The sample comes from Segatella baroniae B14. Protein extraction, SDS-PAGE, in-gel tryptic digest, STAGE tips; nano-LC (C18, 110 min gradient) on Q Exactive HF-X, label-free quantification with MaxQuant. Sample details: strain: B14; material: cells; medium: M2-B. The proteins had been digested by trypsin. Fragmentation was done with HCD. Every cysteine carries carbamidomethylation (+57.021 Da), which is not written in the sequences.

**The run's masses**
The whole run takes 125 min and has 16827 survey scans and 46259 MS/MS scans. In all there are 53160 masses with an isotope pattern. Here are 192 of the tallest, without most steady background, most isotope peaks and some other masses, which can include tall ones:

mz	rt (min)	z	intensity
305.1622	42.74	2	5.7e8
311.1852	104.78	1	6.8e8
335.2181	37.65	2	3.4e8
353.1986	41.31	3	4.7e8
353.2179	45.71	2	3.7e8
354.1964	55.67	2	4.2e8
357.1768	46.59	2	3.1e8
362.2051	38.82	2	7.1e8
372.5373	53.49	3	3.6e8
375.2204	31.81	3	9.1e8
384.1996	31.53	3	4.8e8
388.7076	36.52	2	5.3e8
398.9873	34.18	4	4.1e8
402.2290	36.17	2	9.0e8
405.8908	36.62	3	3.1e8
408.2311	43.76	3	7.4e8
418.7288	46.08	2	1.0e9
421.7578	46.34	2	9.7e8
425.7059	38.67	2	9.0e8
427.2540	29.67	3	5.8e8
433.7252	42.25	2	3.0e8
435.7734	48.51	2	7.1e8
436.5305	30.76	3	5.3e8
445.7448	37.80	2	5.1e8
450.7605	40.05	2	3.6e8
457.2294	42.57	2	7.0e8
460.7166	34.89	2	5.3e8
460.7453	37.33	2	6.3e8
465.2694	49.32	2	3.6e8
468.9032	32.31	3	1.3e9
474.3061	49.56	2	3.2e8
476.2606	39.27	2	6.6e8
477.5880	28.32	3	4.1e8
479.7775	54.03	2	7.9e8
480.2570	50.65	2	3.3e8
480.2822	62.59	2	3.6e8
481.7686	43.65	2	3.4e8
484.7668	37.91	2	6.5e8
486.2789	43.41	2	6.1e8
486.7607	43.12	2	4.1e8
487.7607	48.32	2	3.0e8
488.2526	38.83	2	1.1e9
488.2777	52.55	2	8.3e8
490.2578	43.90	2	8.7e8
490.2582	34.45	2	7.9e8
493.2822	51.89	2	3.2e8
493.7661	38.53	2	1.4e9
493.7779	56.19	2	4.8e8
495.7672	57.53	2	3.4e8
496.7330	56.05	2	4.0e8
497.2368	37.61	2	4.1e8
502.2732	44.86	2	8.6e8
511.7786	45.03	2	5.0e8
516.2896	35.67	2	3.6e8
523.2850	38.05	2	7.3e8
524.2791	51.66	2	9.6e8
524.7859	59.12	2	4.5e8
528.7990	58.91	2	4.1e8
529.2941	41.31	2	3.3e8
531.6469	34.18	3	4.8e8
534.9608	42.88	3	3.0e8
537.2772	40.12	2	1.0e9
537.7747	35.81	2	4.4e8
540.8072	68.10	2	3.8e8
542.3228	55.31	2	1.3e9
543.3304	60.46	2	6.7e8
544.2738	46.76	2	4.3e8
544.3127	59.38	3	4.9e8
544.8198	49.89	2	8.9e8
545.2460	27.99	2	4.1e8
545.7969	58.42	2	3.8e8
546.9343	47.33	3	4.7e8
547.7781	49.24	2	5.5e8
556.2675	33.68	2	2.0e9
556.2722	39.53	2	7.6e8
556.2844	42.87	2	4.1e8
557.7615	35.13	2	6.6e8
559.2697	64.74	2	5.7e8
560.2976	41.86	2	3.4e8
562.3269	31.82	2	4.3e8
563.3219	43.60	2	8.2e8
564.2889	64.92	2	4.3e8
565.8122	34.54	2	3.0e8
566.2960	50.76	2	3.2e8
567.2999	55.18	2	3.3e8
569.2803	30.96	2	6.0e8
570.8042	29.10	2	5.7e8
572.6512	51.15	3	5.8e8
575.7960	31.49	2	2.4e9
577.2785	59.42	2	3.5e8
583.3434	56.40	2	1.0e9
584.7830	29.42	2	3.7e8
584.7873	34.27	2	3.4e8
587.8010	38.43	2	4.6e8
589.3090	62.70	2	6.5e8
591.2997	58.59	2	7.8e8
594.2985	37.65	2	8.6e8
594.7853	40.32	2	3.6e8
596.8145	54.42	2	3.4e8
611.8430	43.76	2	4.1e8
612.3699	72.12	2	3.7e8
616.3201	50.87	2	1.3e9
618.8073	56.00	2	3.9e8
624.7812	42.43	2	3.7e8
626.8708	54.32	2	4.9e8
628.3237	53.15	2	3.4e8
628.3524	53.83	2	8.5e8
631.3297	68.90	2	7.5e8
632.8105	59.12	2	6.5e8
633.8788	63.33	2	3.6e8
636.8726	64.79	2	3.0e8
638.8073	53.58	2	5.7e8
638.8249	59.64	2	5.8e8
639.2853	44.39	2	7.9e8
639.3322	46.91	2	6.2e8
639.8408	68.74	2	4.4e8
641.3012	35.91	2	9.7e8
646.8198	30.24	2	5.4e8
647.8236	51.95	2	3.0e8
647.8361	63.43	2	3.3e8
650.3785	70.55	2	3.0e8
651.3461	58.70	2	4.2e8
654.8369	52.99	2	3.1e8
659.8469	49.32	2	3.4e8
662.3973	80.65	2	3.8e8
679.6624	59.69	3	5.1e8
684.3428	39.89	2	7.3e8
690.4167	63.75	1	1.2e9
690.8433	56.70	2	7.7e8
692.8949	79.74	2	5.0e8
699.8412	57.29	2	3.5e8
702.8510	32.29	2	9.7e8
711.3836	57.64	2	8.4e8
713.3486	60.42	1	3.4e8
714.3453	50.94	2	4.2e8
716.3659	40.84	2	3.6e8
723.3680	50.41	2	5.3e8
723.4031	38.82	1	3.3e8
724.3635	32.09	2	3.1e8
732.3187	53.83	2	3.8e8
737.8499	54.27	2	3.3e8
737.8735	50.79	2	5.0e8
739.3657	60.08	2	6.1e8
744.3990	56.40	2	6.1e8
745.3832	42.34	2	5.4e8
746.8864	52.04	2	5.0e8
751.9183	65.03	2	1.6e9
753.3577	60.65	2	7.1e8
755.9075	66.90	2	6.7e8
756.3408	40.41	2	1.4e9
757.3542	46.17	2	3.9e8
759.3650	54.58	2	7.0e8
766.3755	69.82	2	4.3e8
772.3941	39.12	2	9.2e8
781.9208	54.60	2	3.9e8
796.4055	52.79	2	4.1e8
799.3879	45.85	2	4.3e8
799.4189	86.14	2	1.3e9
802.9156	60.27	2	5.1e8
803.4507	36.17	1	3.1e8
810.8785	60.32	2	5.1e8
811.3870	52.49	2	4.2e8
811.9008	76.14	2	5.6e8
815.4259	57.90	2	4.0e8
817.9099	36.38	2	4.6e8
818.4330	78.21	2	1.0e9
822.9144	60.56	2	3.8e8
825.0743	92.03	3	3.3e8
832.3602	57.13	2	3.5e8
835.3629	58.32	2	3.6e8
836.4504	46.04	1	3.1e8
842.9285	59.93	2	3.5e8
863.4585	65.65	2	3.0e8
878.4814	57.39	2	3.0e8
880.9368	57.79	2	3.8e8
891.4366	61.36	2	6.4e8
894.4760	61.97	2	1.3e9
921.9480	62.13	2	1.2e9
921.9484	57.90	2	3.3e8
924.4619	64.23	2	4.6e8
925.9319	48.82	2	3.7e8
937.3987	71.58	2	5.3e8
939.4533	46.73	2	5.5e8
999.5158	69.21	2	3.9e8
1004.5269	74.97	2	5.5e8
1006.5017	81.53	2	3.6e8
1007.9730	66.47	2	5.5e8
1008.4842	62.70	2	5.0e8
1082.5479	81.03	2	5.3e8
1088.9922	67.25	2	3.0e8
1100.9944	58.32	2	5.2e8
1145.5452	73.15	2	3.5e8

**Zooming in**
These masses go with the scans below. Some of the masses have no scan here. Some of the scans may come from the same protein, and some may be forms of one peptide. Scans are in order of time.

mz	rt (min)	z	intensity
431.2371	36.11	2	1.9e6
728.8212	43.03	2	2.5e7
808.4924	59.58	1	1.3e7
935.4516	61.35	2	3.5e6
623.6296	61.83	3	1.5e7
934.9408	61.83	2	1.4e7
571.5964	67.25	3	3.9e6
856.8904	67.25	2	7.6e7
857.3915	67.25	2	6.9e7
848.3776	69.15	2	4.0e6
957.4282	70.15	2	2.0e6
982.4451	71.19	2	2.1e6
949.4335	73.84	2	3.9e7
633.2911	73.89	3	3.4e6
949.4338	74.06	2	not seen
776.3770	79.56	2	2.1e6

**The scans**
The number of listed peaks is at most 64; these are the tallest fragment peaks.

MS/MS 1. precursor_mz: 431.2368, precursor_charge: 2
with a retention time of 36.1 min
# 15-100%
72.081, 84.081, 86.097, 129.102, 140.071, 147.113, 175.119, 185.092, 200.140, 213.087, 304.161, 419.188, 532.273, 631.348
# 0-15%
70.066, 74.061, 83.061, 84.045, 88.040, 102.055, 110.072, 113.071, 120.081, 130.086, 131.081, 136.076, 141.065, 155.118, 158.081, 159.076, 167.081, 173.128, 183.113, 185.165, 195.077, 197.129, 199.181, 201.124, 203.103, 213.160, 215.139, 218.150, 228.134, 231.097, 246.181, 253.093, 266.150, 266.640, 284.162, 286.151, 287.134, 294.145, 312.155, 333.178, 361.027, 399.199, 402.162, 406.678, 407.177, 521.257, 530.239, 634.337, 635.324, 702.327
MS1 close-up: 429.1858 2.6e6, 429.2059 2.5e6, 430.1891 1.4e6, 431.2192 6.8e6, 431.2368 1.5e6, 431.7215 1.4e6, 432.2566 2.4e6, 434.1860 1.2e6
Fragment annotation: 74.061 immonium T, 84.081 immonium K-NH3, 86.097 immonium L/I, 129.102 y1-H2O, 130.086 y1-NH3, 147.113 y1, 200.140 a2, 201.124 y2-NH3, 218.150 y2, 228.134 b2, 333.178 y3, 521.257 y5, 634.337 y6
Suggested sequence: NLISTN(deam)AK, 75%

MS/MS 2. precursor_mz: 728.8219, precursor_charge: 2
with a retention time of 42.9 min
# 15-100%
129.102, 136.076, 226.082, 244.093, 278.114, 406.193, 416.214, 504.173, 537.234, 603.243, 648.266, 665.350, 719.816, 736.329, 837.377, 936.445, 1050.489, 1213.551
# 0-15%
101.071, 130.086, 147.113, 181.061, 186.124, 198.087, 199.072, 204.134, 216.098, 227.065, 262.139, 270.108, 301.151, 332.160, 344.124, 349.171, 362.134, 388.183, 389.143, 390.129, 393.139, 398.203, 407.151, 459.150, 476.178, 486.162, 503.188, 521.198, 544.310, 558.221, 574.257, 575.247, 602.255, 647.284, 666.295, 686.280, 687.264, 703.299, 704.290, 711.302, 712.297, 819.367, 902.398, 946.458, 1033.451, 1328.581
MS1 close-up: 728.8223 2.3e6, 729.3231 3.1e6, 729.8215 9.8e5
Fragment annotation: 101.071 a1, 129.102 y1-H2O, 130.086 y1-NH3, 136.076 immonium Y, 147.113 y1, 216.098 a2, 226.082 b2-H2O, 227.065 b2-NH3, 244.093 b2, 262.139 y2, 278.114 internal YN, 301.151 internal TAQ, 349.171 y3, 388.183 y4-H2O, 389.143 b3-H2O, 390.129 b3-NH3, 393.139 internal DYN, 406.193 y4, 503.188 b4-H2O, 504.173 b4-NH3, 521.198 b4, 537.234 y5, 602.255 b5-H2O, 603.243 b5-NH3, 647.284 y6-H2O, 648.266 y6-NH3, 703.299 b6-H2O, 704.290 b6-NH3, 719.816 parent-H2O^2, 736.329 y7, 819.367 y8-H2O, 837.377 y8, 902.398 b8-H2O, 936.445 y9, 1050.489 y10, 1213.551 y11, 1328.581 y12
Suggested sequence: QDYNVTAQMGSDK, 99%

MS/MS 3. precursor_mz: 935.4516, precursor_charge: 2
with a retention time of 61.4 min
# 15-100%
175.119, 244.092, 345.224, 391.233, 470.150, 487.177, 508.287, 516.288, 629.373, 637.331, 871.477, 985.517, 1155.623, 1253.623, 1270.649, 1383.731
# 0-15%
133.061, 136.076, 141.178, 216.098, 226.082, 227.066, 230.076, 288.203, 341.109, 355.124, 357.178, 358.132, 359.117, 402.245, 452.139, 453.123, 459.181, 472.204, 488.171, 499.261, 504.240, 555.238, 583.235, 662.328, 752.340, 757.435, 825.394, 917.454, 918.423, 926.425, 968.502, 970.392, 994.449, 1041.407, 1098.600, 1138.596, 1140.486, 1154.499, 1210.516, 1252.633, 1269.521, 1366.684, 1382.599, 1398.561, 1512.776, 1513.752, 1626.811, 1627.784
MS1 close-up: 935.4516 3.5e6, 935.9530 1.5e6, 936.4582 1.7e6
Fragment annotation: no assignments
Suggested sequence: no confident match

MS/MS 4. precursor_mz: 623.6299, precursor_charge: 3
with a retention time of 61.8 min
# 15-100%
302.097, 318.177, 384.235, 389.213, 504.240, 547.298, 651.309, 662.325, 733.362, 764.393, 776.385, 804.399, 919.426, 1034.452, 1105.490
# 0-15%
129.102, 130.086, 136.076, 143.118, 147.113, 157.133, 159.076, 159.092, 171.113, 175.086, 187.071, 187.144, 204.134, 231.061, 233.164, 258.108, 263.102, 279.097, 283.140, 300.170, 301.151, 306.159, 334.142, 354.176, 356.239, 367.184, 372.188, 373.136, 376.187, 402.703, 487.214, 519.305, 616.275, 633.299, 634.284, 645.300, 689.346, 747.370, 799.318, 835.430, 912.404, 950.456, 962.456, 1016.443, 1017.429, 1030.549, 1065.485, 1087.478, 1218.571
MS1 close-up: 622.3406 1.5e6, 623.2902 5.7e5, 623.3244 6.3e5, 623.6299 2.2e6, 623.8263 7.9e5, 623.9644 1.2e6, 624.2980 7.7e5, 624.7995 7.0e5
Fragment annotation: 129.102 y1-H2O, 130.086 y1-NH3, 136.076 immonium Y, 147.113 y1, 159.076 internal DA-CO, 187.071 internal DA, 204.134 y2, 231.061 internal DD, 258.108 internal DAA, 263.102 internal FD, 279.097 internal YD, 301.151 y3-NH3, 302.097 internal ADD, 318.177 y3, 334.142 internal FDA, 356.239 a3, 367.184 b6^2, 372.188 y4-NH3, 373.136 internal DAAD, 376.187 internal LFD, 384.235 b3, 389.213 y4, 402.703 b7^2, 487.214 y5-NH3, 504.240 y5, 519.305 a4, 547.298 b4, 633.299 y6-H2O, 634.284 y6-NH3, 645.300 b5-NH3, 651.309 y6, 662.325 b5, 733.362 b6, 747.370 y7-NH3, 764.393 y7, 804.399 b7, 835.430 y8, 919.426 b8, 950.456 y9, 1016.443 b9-H2O, 1017.429 b9-NH3, 1034.452 b9, 1065.485 y10, 1087.478 b10-H2O, 1105.490 b10, 1218.571 b11
Suggested sequence: RNIYDAADDALFDANGK, 99%

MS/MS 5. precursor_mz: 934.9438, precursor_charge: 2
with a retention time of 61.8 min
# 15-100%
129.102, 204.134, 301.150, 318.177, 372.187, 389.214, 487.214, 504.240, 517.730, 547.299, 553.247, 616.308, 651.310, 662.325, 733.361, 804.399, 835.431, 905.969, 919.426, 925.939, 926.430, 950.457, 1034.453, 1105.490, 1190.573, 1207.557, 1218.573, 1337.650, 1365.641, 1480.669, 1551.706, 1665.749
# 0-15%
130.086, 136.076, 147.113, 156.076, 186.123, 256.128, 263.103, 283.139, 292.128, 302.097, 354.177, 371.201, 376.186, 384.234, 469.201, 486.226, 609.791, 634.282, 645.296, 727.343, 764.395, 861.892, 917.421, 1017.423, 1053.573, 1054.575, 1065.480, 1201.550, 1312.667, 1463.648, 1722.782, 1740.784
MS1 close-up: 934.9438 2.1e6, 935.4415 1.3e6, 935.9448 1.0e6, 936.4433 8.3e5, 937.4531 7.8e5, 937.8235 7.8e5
Same neutral mass as scan 4, in a different charge state and at about the same time. Shared peaks include scan 4's y3, y4, y5, y6, y7, y8, y9 and y10.
Fragment annotation: 129.102 y1-H2O, 130.086 y1-NH3, 136.076 immonium Y, 147.113 y1, 186.123 y2-H2O, 204.134 y2, 263.103 internal FD, 301.150 y3-NH3, 302.097 internal ADD, 318.177 y3, 371.201 y4-H2O, 372.187 y4-NH3, 376.186 internal LFD, 384.234 b3, 389.214 y4, 486.226 y5-H2O, 487.214 y5-NH3, 504.240 y5, 517.730 b9^2, 547.299 b4, 553.247 b10^2, 609.791 b11^2, 634.282 y6-NH3, 645.296 b5-NH3, 651.310 y6, 662.325 b5, 733.361 b6, 764.395 y7, 804.399 b7, 835.431 y8, 861.892 b16^2, 919.426 b8, 925.939 parent-H2O^2, 926.430 parent-NH3^2, 950.457 y9, 1017.423 b9-NH3, 1034.453 b9, 1065.480 y10, 1105.490 b10, 1190.573 a11, 1201.550 b11-NH3, 1207.557 y12, 1218.573 b11, 1337.650 a12, 1365.641 b12, 1463.648 b13-NH3, 1480.669 b13, 1551.706 b14, 1665.749 b15, 1722.782 b16
Suggested sequence: RNIYDAADDALFDANGK, 99%

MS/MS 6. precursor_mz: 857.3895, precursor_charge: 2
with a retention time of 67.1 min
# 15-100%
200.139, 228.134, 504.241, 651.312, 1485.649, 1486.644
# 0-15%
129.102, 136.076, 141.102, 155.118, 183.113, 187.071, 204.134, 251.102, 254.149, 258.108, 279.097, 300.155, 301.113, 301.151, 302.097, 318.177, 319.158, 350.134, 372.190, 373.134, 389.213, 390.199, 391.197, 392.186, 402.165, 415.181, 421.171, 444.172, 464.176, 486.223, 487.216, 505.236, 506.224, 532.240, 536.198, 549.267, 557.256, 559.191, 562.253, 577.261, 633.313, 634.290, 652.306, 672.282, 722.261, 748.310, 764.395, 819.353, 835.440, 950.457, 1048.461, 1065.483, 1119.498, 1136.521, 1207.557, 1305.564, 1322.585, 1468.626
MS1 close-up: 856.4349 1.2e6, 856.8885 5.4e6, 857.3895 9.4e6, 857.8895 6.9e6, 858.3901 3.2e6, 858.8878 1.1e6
Fragment annotation: 129.102 y1-H2O, 136.076 immonium Y, 187.071 internal DA, 200.139 a2, 204.134 y2, 228.134 b2, 251.102 internal YD-CO, 258.108 internal DAA, 279.097 internal YD, 300.155 internal DAL, 301.113 internal DAN, 301.151 y3-NH3, 302.097 internal ADD, 318.177 y3, 350.134 internal YDA, 372.190 y4-NH3, 373.134 internal DAAD, 389.213 y4, 391.197 b3, 415.181 internal DDAL, 421.171 internal YDAA, 487.216 y5-NH3, 504.241 y5, 506.224 b4, 549.267 a5, 577.261 b5, 651.312 y6, 764.395 y7, 950.457 y9, 1048.461 y10-NH3, 1065.483 y10, 1119.498 y11-NH3, 1136.521 y11, 1207.557 y12, 1305.564 y13-NH3, 1322.585 y13, 1468.626 y14-NH3, 1485.649 y14, 1486.644 y14 isotope
Suggested sequence: NIYDAADDALFDANGK selected as M+1, 99%

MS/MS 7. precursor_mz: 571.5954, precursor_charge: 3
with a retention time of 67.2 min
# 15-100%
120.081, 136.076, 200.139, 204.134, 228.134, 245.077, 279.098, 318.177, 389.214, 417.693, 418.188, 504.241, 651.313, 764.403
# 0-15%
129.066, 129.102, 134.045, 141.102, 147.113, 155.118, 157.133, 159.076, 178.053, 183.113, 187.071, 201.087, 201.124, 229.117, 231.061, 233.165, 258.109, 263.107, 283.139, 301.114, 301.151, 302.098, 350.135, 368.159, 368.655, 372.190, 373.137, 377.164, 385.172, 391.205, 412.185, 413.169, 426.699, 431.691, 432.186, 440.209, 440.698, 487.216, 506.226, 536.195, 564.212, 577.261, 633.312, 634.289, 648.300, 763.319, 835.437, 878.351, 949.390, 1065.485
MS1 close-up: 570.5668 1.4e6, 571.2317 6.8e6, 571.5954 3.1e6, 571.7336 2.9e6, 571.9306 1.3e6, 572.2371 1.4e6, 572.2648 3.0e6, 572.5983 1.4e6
Relative to scan 4, the neutral mass is about 156.10 Da lighter. Shared peaks include that scan's y1, y2, y3, y4, y5, y6, y8 and y10. Shifted by that mass: scan 4's b3 to 228.134 (b2 here), b5 to 506.226 (b4 here), b6 to 577.261 (b5 here), b7 to 648.300 (b6 here), b8 to 763.319 (b7 here).
Fragment annotation: 120.081 immonium F, 129.102 y1-H2O, 136.076 immonium Y, 147.113 y1, 159.076 internal DA-CO, 187.071 internal DA, 200.139 a2, 204.134 y2, 228.134 b2, 231.061 internal DD, 258.109 internal DAA, 279.098 internal YD, 301.114 internal DAN, 301.151 y3-NH3, 302.098 internal ADD, 318.177 y3, 350.135 internal YDA, 372.190 y4-NH3, 373.137 internal DAAD, 389.214 y4, 487.216 y5-NH3, 504.241 y5, 506.226 b4, 577.261 b5, 634.289 y6-NH3, 648.300 b6, 651.313 y6, 763.319 b7, 835.437 y8, 878.351 b8, 949.390 b9, 1065.485 y10
Suggested sequence: NIYDAADDALFDANGK, 99%

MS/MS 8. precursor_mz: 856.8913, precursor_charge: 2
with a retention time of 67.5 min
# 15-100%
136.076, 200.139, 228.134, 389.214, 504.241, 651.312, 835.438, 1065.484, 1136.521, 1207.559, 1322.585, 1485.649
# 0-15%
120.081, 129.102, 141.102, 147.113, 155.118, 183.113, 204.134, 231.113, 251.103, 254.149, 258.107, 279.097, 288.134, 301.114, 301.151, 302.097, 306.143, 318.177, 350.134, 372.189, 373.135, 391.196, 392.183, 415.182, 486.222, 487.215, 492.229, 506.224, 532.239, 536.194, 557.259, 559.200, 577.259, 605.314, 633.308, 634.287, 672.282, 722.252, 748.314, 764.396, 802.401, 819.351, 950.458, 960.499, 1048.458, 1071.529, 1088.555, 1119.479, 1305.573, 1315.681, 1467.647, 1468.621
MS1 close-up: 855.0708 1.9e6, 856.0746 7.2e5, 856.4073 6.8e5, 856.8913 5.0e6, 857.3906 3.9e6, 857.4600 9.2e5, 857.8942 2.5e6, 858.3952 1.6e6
Same neutral mass as scan 7, in a different charge state and at about the same time. Recurring here: scan 7's y1, y2, y3, y4, y5, y6, y8 and y10.
Fragment annotation: 120.081 immonium F, 129.102 y1-H2O, 136.076 immonium Y, 147.113 y1, 200.139 a2, 204.134 y2, 228.134 b2, 251.103 internal YD-CO, 258.107 internal DAA, 279.097 internal YD, 301.114 internal DAN, 301.151 y3-NH3, 302.097 internal ADD, 318.177 y3, 350.134 internal YDA, 372.189 y4-NH3, 373.135 internal DAAD, 389.214 y4, 391.196 b3, 392.183 internal IYD, 415.182 internal DDAL, 487.215 y5-NH3, 504.241 y5, 506.224 b4, 577.259 b5, 634.287 y6-NH3, 651.312 y6, 764.396 y7, 835.438 y8, 950.458 y9, 1048.458 y10-NH3, 1065.484 y10, 1136.521 y11, 1207.559 y12, 1322.585 y13, 1467.647 y14-H2O, 1468.621 y14-NH3, 1485.649 y14
Suggested sequence: NIYDAADDALFDANGK, 99%

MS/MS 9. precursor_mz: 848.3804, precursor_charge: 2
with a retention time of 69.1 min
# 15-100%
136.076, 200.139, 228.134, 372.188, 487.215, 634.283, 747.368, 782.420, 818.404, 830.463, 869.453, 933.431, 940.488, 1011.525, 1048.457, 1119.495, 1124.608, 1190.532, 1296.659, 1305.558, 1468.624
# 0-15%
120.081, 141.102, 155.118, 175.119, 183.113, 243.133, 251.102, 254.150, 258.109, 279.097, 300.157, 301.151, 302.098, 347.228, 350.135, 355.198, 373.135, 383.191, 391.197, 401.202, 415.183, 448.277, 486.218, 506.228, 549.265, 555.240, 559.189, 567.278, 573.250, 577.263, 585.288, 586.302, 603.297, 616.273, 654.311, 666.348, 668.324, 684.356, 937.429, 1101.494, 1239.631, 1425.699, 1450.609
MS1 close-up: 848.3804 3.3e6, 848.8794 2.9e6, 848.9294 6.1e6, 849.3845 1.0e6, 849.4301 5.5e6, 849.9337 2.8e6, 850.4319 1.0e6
Compared with scan 7, this peptide measures about 17.02 Da lighter. The peaks in common include scan 7's b2, b4 and b5. Shifted by that mass: that scan's y3 to 301.151, y4 to 372.188, y5 to 487.215, y6 to 634.283, y8 to 818.404.
Fragment annotation: 120.081 immonium F, 136.076 immonium Y, 200.139 a2, 228.134 b2, 251.102 internal YD-CO, 258.109 internal DAA, 279.097 internal YD, 300.157 internal DAL, 301.151 y3, 302.098 internal ADD, 350.135 internal YDA, 372.188 y4, 373.135 internal DAAD, 391.197 b3, 415.183 internal DDAL, 487.215 y5, 506.228 b4, 549.265 a5, 577.263 b5, 616.273 y6-H2O, 634.283 y6, 747.368 y7, 818.404 y8, 933.431 y9, 1048.457 y10, 1101.494 y11-H2O, 1119.495 y11, 1190.532 y12, 1305.558 y13, 1450.609 y14-H2O, 1468.624 y14
Suggested sequence: NIYDAADDALFDAN(-nh3)GK, 75%

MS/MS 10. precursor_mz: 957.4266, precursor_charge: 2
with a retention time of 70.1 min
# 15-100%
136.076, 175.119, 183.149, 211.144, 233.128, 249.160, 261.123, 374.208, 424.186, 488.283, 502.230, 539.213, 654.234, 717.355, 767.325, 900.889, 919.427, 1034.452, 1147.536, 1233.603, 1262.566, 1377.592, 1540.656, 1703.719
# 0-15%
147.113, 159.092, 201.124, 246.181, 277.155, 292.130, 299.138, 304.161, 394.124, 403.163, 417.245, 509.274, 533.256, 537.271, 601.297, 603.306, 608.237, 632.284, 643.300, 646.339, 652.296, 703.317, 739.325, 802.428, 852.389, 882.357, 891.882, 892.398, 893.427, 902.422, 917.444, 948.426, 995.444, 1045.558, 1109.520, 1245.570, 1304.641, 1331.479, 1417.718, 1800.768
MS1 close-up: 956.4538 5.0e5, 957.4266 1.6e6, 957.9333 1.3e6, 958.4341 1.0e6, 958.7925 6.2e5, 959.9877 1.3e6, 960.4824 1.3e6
Fragment annotation: 136.076 immonium Y, 159.092 immonium W, 175.119 y1, 183.149 a2, 211.144 b2, 233.128 internal PY-CO, 261.123 internal PY, 304.161 y2, 374.208 b3, 394.124 internal YDD, 417.245 y3, 424.186 internal PYY, 488.283 y4, 509.274 a4, 537.271 b4, 539.213 internal PYYD, 603.306 y5, 652.296 b5, 717.355 y6, 739.325 a6, 767.325 b6, 891.882 y14-H2O^2, 900.889 y14^2, 919.427 y7, 948.426 parent-H2O^2, 995.444 b8, 1034.452 y8, 1147.536 y9, 1262.566 y10, 1377.592 y11, 1540.656 y12, 1703.719 y13, 1800.768 y14
Suggested sequence: LPYYDDLDW(ox)NDAIER, 90%

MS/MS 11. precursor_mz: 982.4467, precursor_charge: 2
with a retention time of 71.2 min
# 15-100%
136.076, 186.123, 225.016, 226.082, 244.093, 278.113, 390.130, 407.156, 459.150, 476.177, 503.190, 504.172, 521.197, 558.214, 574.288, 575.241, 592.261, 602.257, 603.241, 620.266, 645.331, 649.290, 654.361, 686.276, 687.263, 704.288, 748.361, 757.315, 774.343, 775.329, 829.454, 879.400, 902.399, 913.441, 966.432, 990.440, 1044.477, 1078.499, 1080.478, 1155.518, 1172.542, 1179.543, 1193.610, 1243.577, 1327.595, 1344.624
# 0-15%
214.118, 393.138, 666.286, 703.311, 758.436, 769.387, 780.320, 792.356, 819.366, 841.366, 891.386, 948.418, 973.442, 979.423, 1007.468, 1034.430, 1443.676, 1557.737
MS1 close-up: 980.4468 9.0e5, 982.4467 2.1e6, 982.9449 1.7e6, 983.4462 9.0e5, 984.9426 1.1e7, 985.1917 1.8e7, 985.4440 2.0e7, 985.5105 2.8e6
Compared with scan 2, the neutral mass is about 507.25 Da heavier. Recurring here: that scan's b2 and b4. Moved by the same mass: scan 2's y1 to 654.361 (y5 here), y2 to 769.387 (y6 here), y4 to 913.441 (y8 here), y5 to 1044.477 (y9 here), y7 to 1243.577 (y11 here).
Fragment annotation: 136.076 immonium Y, 186.123 internal NV-CO, 214.118 internal NV, 226.082 b2-H2O, 244.093 b2, 278.113 internal YN, 390.130 b3-NH3, 393.138 internal DYN, 407.156 b3, 503.190 b4-H2O, 504.172 b4-NH3, 521.197 b4, 602.257 b5-H2O, 603.241 b5-NH3, 620.266 b5, 654.361 y5, 703.311 b6-H2O, 704.288 b6-NH3, 769.387 y6, 774.343 b7-H2O, 775.329 b7-NH3, 792.356 b7, 841.366 b15-H2O^2, 891.386 b16-NH3^2, 902.399 b8-H2O, 913.441 y8, 973.442 parent-H2O^2, 1034.430 b9-NH3, 1044.477 y9, 1155.518 y10-NH3, 1172.542 y10, 1243.577 y11, 1327.595 y12-NH3, 1344.624 y12, 1557.737 y14
Suggested sequence: QDYNVTAQMGSDKFNVF, 99%

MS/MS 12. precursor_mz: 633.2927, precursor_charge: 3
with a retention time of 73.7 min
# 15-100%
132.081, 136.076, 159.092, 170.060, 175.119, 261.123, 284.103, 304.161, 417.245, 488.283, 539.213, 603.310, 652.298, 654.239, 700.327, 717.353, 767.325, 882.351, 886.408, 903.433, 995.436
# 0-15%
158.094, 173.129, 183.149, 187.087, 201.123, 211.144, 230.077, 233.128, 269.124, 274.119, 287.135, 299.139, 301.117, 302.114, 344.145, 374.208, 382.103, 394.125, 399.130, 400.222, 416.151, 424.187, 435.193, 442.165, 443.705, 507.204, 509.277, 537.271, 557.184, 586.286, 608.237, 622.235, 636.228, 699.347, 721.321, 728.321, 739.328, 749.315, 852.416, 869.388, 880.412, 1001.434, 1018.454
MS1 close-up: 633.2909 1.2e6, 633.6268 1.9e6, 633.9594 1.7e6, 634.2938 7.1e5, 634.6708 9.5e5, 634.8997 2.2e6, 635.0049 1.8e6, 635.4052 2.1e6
Against scan 10, this peptide measures about 15.98 Da lighter. The peaks in common include scan 10's b6, b8, y1, y2, y3, y4, y5 and y6. Shifted by that mass: that scan's y7 to 903.433, y8 to 1018.454.
Fragment annotation: 136.076 immonium Y, 158.094 y1-NH3, 159.092 immonium W, 175.119 y1, 183.149 a2, 211.144 b2, 230.077 internal ND, 233.128 internal PY-CO, 261.123 internal PY, 274.119 internal DW-CO, 287.135 y2-NH3, 302.114 internal DW, 304.161 y2, 344.145 internal DDL, 374.208 b3, 394.125 internal YDD, 400.222 y3-NH3, 417.245 y3, 424.187 internal PYY, 443.705 y7-NH3^2, 488.283 y4, 509.277 a4, 537.271 b4, 539.213 internal PYYD, 557.184 internal YYDD, 586.286 y5-NH3, 603.310 y5, 652.298 b5, 654.239 internal PYYDD, 699.347 y6-H2O, 700.327 y6-NH3, 717.353 y6, 739.328 a6, 749.315 b6-H2O, 767.325 b6, 852.416 a7, 880.412 b7, 886.408 y7-NH3, 903.433 y7, 995.436 b8, 1001.434 y8-NH3, 1018.454 y8
Suggested sequence: LPYYDDLDWNDAIER, 98%

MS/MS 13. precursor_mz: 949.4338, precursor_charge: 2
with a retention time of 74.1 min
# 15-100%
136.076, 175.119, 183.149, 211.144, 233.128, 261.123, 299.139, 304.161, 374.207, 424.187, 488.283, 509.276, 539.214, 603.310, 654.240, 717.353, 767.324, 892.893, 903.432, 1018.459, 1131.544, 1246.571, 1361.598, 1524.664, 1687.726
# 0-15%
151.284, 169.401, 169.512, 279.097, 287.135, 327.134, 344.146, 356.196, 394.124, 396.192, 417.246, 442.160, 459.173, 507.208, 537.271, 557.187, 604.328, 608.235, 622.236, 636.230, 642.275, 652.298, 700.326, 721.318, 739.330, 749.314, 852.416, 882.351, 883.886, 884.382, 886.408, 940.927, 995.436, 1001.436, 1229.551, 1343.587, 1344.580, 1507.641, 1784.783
The same neutral mass as scan 12, in a different charge state and at about the same time. Recurring here: scan 12's y1, y2, y3, y4, y5, y6, y7 and y8.
Fragment annotation: 136.076 immonium Y, 175.119 y1, 183.149 a2, 211.144 b2, 233.128 internal PY-CO, 261.123 internal PY, 279.097 internal YD, 287.135 y2-NH3, 299.139 internal YY-CO, 304.161 y2, 327.134 internal YY, 344.146 internal DDL, 356.196 b3-H2O, 374.207 b3, 394.124 internal YDD, 417.246 y3, 424.187 internal PYY, 442.160 internal YYD, 459.173 internal DDLD, 488.283 y4, 507.208 internal YDDL, 509.276 a4, 537.271 b4, 539.214 internal PYYD, 557.187 internal YYDD, 603.310 y5, 652.298 b5, 654.240 internal PYYDD, 700.326 y6-NH3, 717.353 y6, 739.330 a6, 749.314 b6-H2O, 767.324 b6, 883.886 y14-H2O^2, 884.382 y14-NH3^2, 886.408 y7-NH3, 892.893 y14^2, 903.432 y7, 940.927 parent-NH3^2, 995.436 b8, 1001.436 y8-NH3, 1018.459 y8, 1131.544 y9, 1229.551 y10-NH3, 1246.571 y10, 1343.587 y11-H2O, 1344.580 y11-NH3, 1361.598 y11, 1507.641 y12-NH3, 1524.664 y12, 1687.726 y13, 1784.783 y14
Suggested sequence: LPYYDDLDWNDAIER, 99%

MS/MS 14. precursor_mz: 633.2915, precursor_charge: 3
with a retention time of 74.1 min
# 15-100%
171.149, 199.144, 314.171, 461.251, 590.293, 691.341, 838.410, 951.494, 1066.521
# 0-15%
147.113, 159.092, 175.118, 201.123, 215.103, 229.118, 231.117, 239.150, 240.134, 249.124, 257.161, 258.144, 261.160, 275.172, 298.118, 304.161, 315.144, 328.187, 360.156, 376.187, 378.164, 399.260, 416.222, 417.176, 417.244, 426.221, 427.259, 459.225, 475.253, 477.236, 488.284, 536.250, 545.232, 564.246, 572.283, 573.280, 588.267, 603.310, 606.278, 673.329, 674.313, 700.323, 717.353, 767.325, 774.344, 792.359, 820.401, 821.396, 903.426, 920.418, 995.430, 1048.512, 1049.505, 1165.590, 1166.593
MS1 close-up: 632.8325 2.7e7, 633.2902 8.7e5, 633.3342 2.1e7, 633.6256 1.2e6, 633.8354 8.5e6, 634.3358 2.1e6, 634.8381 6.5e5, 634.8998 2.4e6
Same neutral mass as scan 13, at another charge and at about the same time. Recurring here: scan 13's b8, y1, y2, y3, y4, y5, y6 and y7.
Fragment annotation: 159.092 immonium W, 175.118 y1, 304.161 y2, 417.244 y3, 488.284 y4, 603.310 y5, 700.323 y6-NH3, 717.353 y6, 767.325 b6, 903.426 y7, 995.430 b8
Suggested sequence: LPYYDDLDWNDAIER, 90%
Looks chimeric with: VVDLFTEWQK (2+, m/z 632.83): 147.113 y1, 199.144 b2, 275.172 y2, 314.171 b3, 461.251 y3, 590.293 y4, 691.341 y5, 838.410 y6, 951.494 y7, 1066.521 y8, 1165.590 y9

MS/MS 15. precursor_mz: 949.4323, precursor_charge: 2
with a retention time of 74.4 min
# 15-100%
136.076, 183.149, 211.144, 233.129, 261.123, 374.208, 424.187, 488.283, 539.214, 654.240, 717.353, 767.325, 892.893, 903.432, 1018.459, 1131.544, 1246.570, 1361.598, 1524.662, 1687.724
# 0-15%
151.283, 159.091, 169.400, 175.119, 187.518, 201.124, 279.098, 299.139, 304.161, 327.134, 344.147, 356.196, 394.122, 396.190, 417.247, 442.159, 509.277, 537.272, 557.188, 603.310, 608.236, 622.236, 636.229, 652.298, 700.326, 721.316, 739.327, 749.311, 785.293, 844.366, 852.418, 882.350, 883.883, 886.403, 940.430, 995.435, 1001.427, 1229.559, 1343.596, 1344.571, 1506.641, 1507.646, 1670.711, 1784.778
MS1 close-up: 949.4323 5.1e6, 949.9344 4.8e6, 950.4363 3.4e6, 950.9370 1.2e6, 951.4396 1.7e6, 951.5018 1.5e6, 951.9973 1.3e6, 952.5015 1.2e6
The same neutral mass as scan 14, at another charge and at about the same time. The peaks in common include scan 14's b8, y1, y2, y3, y4, y5, y6 and y7.
Fragment annotation: 136.076 immonium Y, 159.091 immonium W, 175.119 y1, 183.149 a2, 211.144 b2, 233.129 internal PY-CO, 261.123 internal PY, 279.098 internal YD, 299.139 internal YY-CO, 304.161 y2, 327.134 internal YY, 344.147 internal DDL, 356.196 b3-H2O, 374.208 b3, 394.122 internal YDD, 417.247 y3, 424.187 internal PYY, 442.159 internal YYD, 488.283 y4, 509.277 a4, 537.272 b4, 539.214 internal PYYD, 557.188 internal YYDD, 603.310 y5, 652.298 b5, 654.240 internal PYYDD, 700.326 y6-NH3, 717.353 y6, 739.327 a6, 749.311 b6-H2O, 767.325 b6, 844.366 y13^2, 883.883 y14-H2O^2, 886.403 y7-NH3, 892.893 y14^2, 903.432 y7, 940.430 parent-H2O^2, 995.435 b8, 1001.427 y8-NH3, 1018.459 y8, 1131.544 y9, 1246.570 y10, 1343.596 y11-H2O, 1344.571 y11-NH3, 1361.598 y11, 1506.641 y12-H2O, 1507.646 y12-NH3, 1524.662 y12, 1670.711 y13-NH3, 1687.724 y13, 1784.778 y14
Suggested sequence: LPYYDDLDWNDAIER, 99%

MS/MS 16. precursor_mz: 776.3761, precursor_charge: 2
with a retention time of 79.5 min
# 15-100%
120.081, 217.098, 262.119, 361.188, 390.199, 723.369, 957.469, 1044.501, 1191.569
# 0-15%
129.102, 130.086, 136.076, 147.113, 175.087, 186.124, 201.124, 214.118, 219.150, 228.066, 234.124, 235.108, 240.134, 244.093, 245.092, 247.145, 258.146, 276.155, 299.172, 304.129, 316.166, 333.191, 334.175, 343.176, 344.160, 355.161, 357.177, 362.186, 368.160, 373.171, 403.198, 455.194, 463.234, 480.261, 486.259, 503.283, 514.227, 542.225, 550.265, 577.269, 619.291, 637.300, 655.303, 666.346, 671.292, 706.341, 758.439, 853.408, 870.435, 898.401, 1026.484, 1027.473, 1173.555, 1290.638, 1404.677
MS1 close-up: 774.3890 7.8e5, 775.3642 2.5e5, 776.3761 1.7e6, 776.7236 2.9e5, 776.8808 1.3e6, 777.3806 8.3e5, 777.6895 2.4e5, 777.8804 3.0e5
Fragment annotation: 120.081 immonium F, 129.102 y1-H2O, 130.086 y1-NH3, 136.076 immonium Y, 147.113 y1, 186.124 internal NV-CO, 214.118 internal NV, 217.098 internal FS-H2O, 219.150 internal VF-CO, 234.124 a2, 235.108 internal FS, 244.093 internal NE, 245.092 b2-NH3, 247.145 internal VF, 258.146 y2-H2O, 262.119 b2, 276.155 y2, 316.166 internal VFS-H2O, 333.191 a3, 334.175 internal VFS, 343.176 b3-H2O, 344.160 b3-NH3, 357.177 internal LNE, 361.188 b3, 362.186 y6^2, 368.160 internal FGY, 373.171 y3-NH3, 390.199 y3, 455.194 internal SFGY, 486.259 y4-NH3, 503.283 y4, 666.346 y5, 706.341 y6-NH3, 723.369 y6, 853.408 y7-NH3, 870.435 y7, 957.469 y8, 1026.484 y9-H2O, 1027.473 y9-NH3, 1044.501 y9, 1173.555 y10-H2O, 1191.569 y10, 1290.638 y11, 1404.677 y12
Suggested sequence: FNVFSSFGYLNEK, 99%

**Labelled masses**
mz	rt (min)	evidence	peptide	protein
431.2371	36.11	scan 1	NLISTN(deam)AK (uncertain)	Putative RagA protein (D8DXH1), if the peptide is right
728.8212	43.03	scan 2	QDYNVTAQMGSDK	Putative RagA protein (D8DXH1)
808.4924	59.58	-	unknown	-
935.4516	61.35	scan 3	unknown	-
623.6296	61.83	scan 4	RNIYDAADDALFDANGK	Putative RagA protein (D8DXH1)
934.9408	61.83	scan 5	RNIYDAADDALFDANGK	Putative RagA protein (D8DXH1)
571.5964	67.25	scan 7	NIYDAADDALFDANGK	Putative RagA protein (D8DXH1)
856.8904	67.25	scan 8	NIYDAADDALFDANGK	Putative RagA protein (D8DXH1)
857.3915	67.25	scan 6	NIYDAADDALFDANGK selected as M+1	Putative RagA protein (D8DXH1)
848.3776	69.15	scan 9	NIYDAADDALFDAN(-nh3)GK (uncertain)	Putative RagA protein (D8DXH1), if the peptide is right
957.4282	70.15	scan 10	LPYYDDLDW(ox)NDAIER	Putative RagA protein (D8DXH1)
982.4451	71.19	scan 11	QDYNVTAQMGSDKFNVF	Putative RagA protein (D8DXH1)
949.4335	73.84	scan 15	LPYYDDLDWNDAIER	Putative RagA protein (D8DXH1)
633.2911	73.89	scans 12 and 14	LPYYDDLDWNDAIER	Putative RagA protein (D8DXH1)
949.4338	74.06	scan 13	LPYYDDLDWNDAIER	Putative RagA protein (D8DXH1)
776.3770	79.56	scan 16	FNVFSSFGYLNEK	Putative RagA protein (D8DXH1)

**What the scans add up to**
- Scans 2, 4, 5, 6, 7, 8, 10, 11, 12, 13, 14, 15 and 16: 6 peptides of Putative RagA protein (PBR_0001, D8DXH1, Segatella baroniae). These scans cover residues 301-317, 323-337 and 342-367 of its 943 residues. Scans 1 and 9 may belong here too.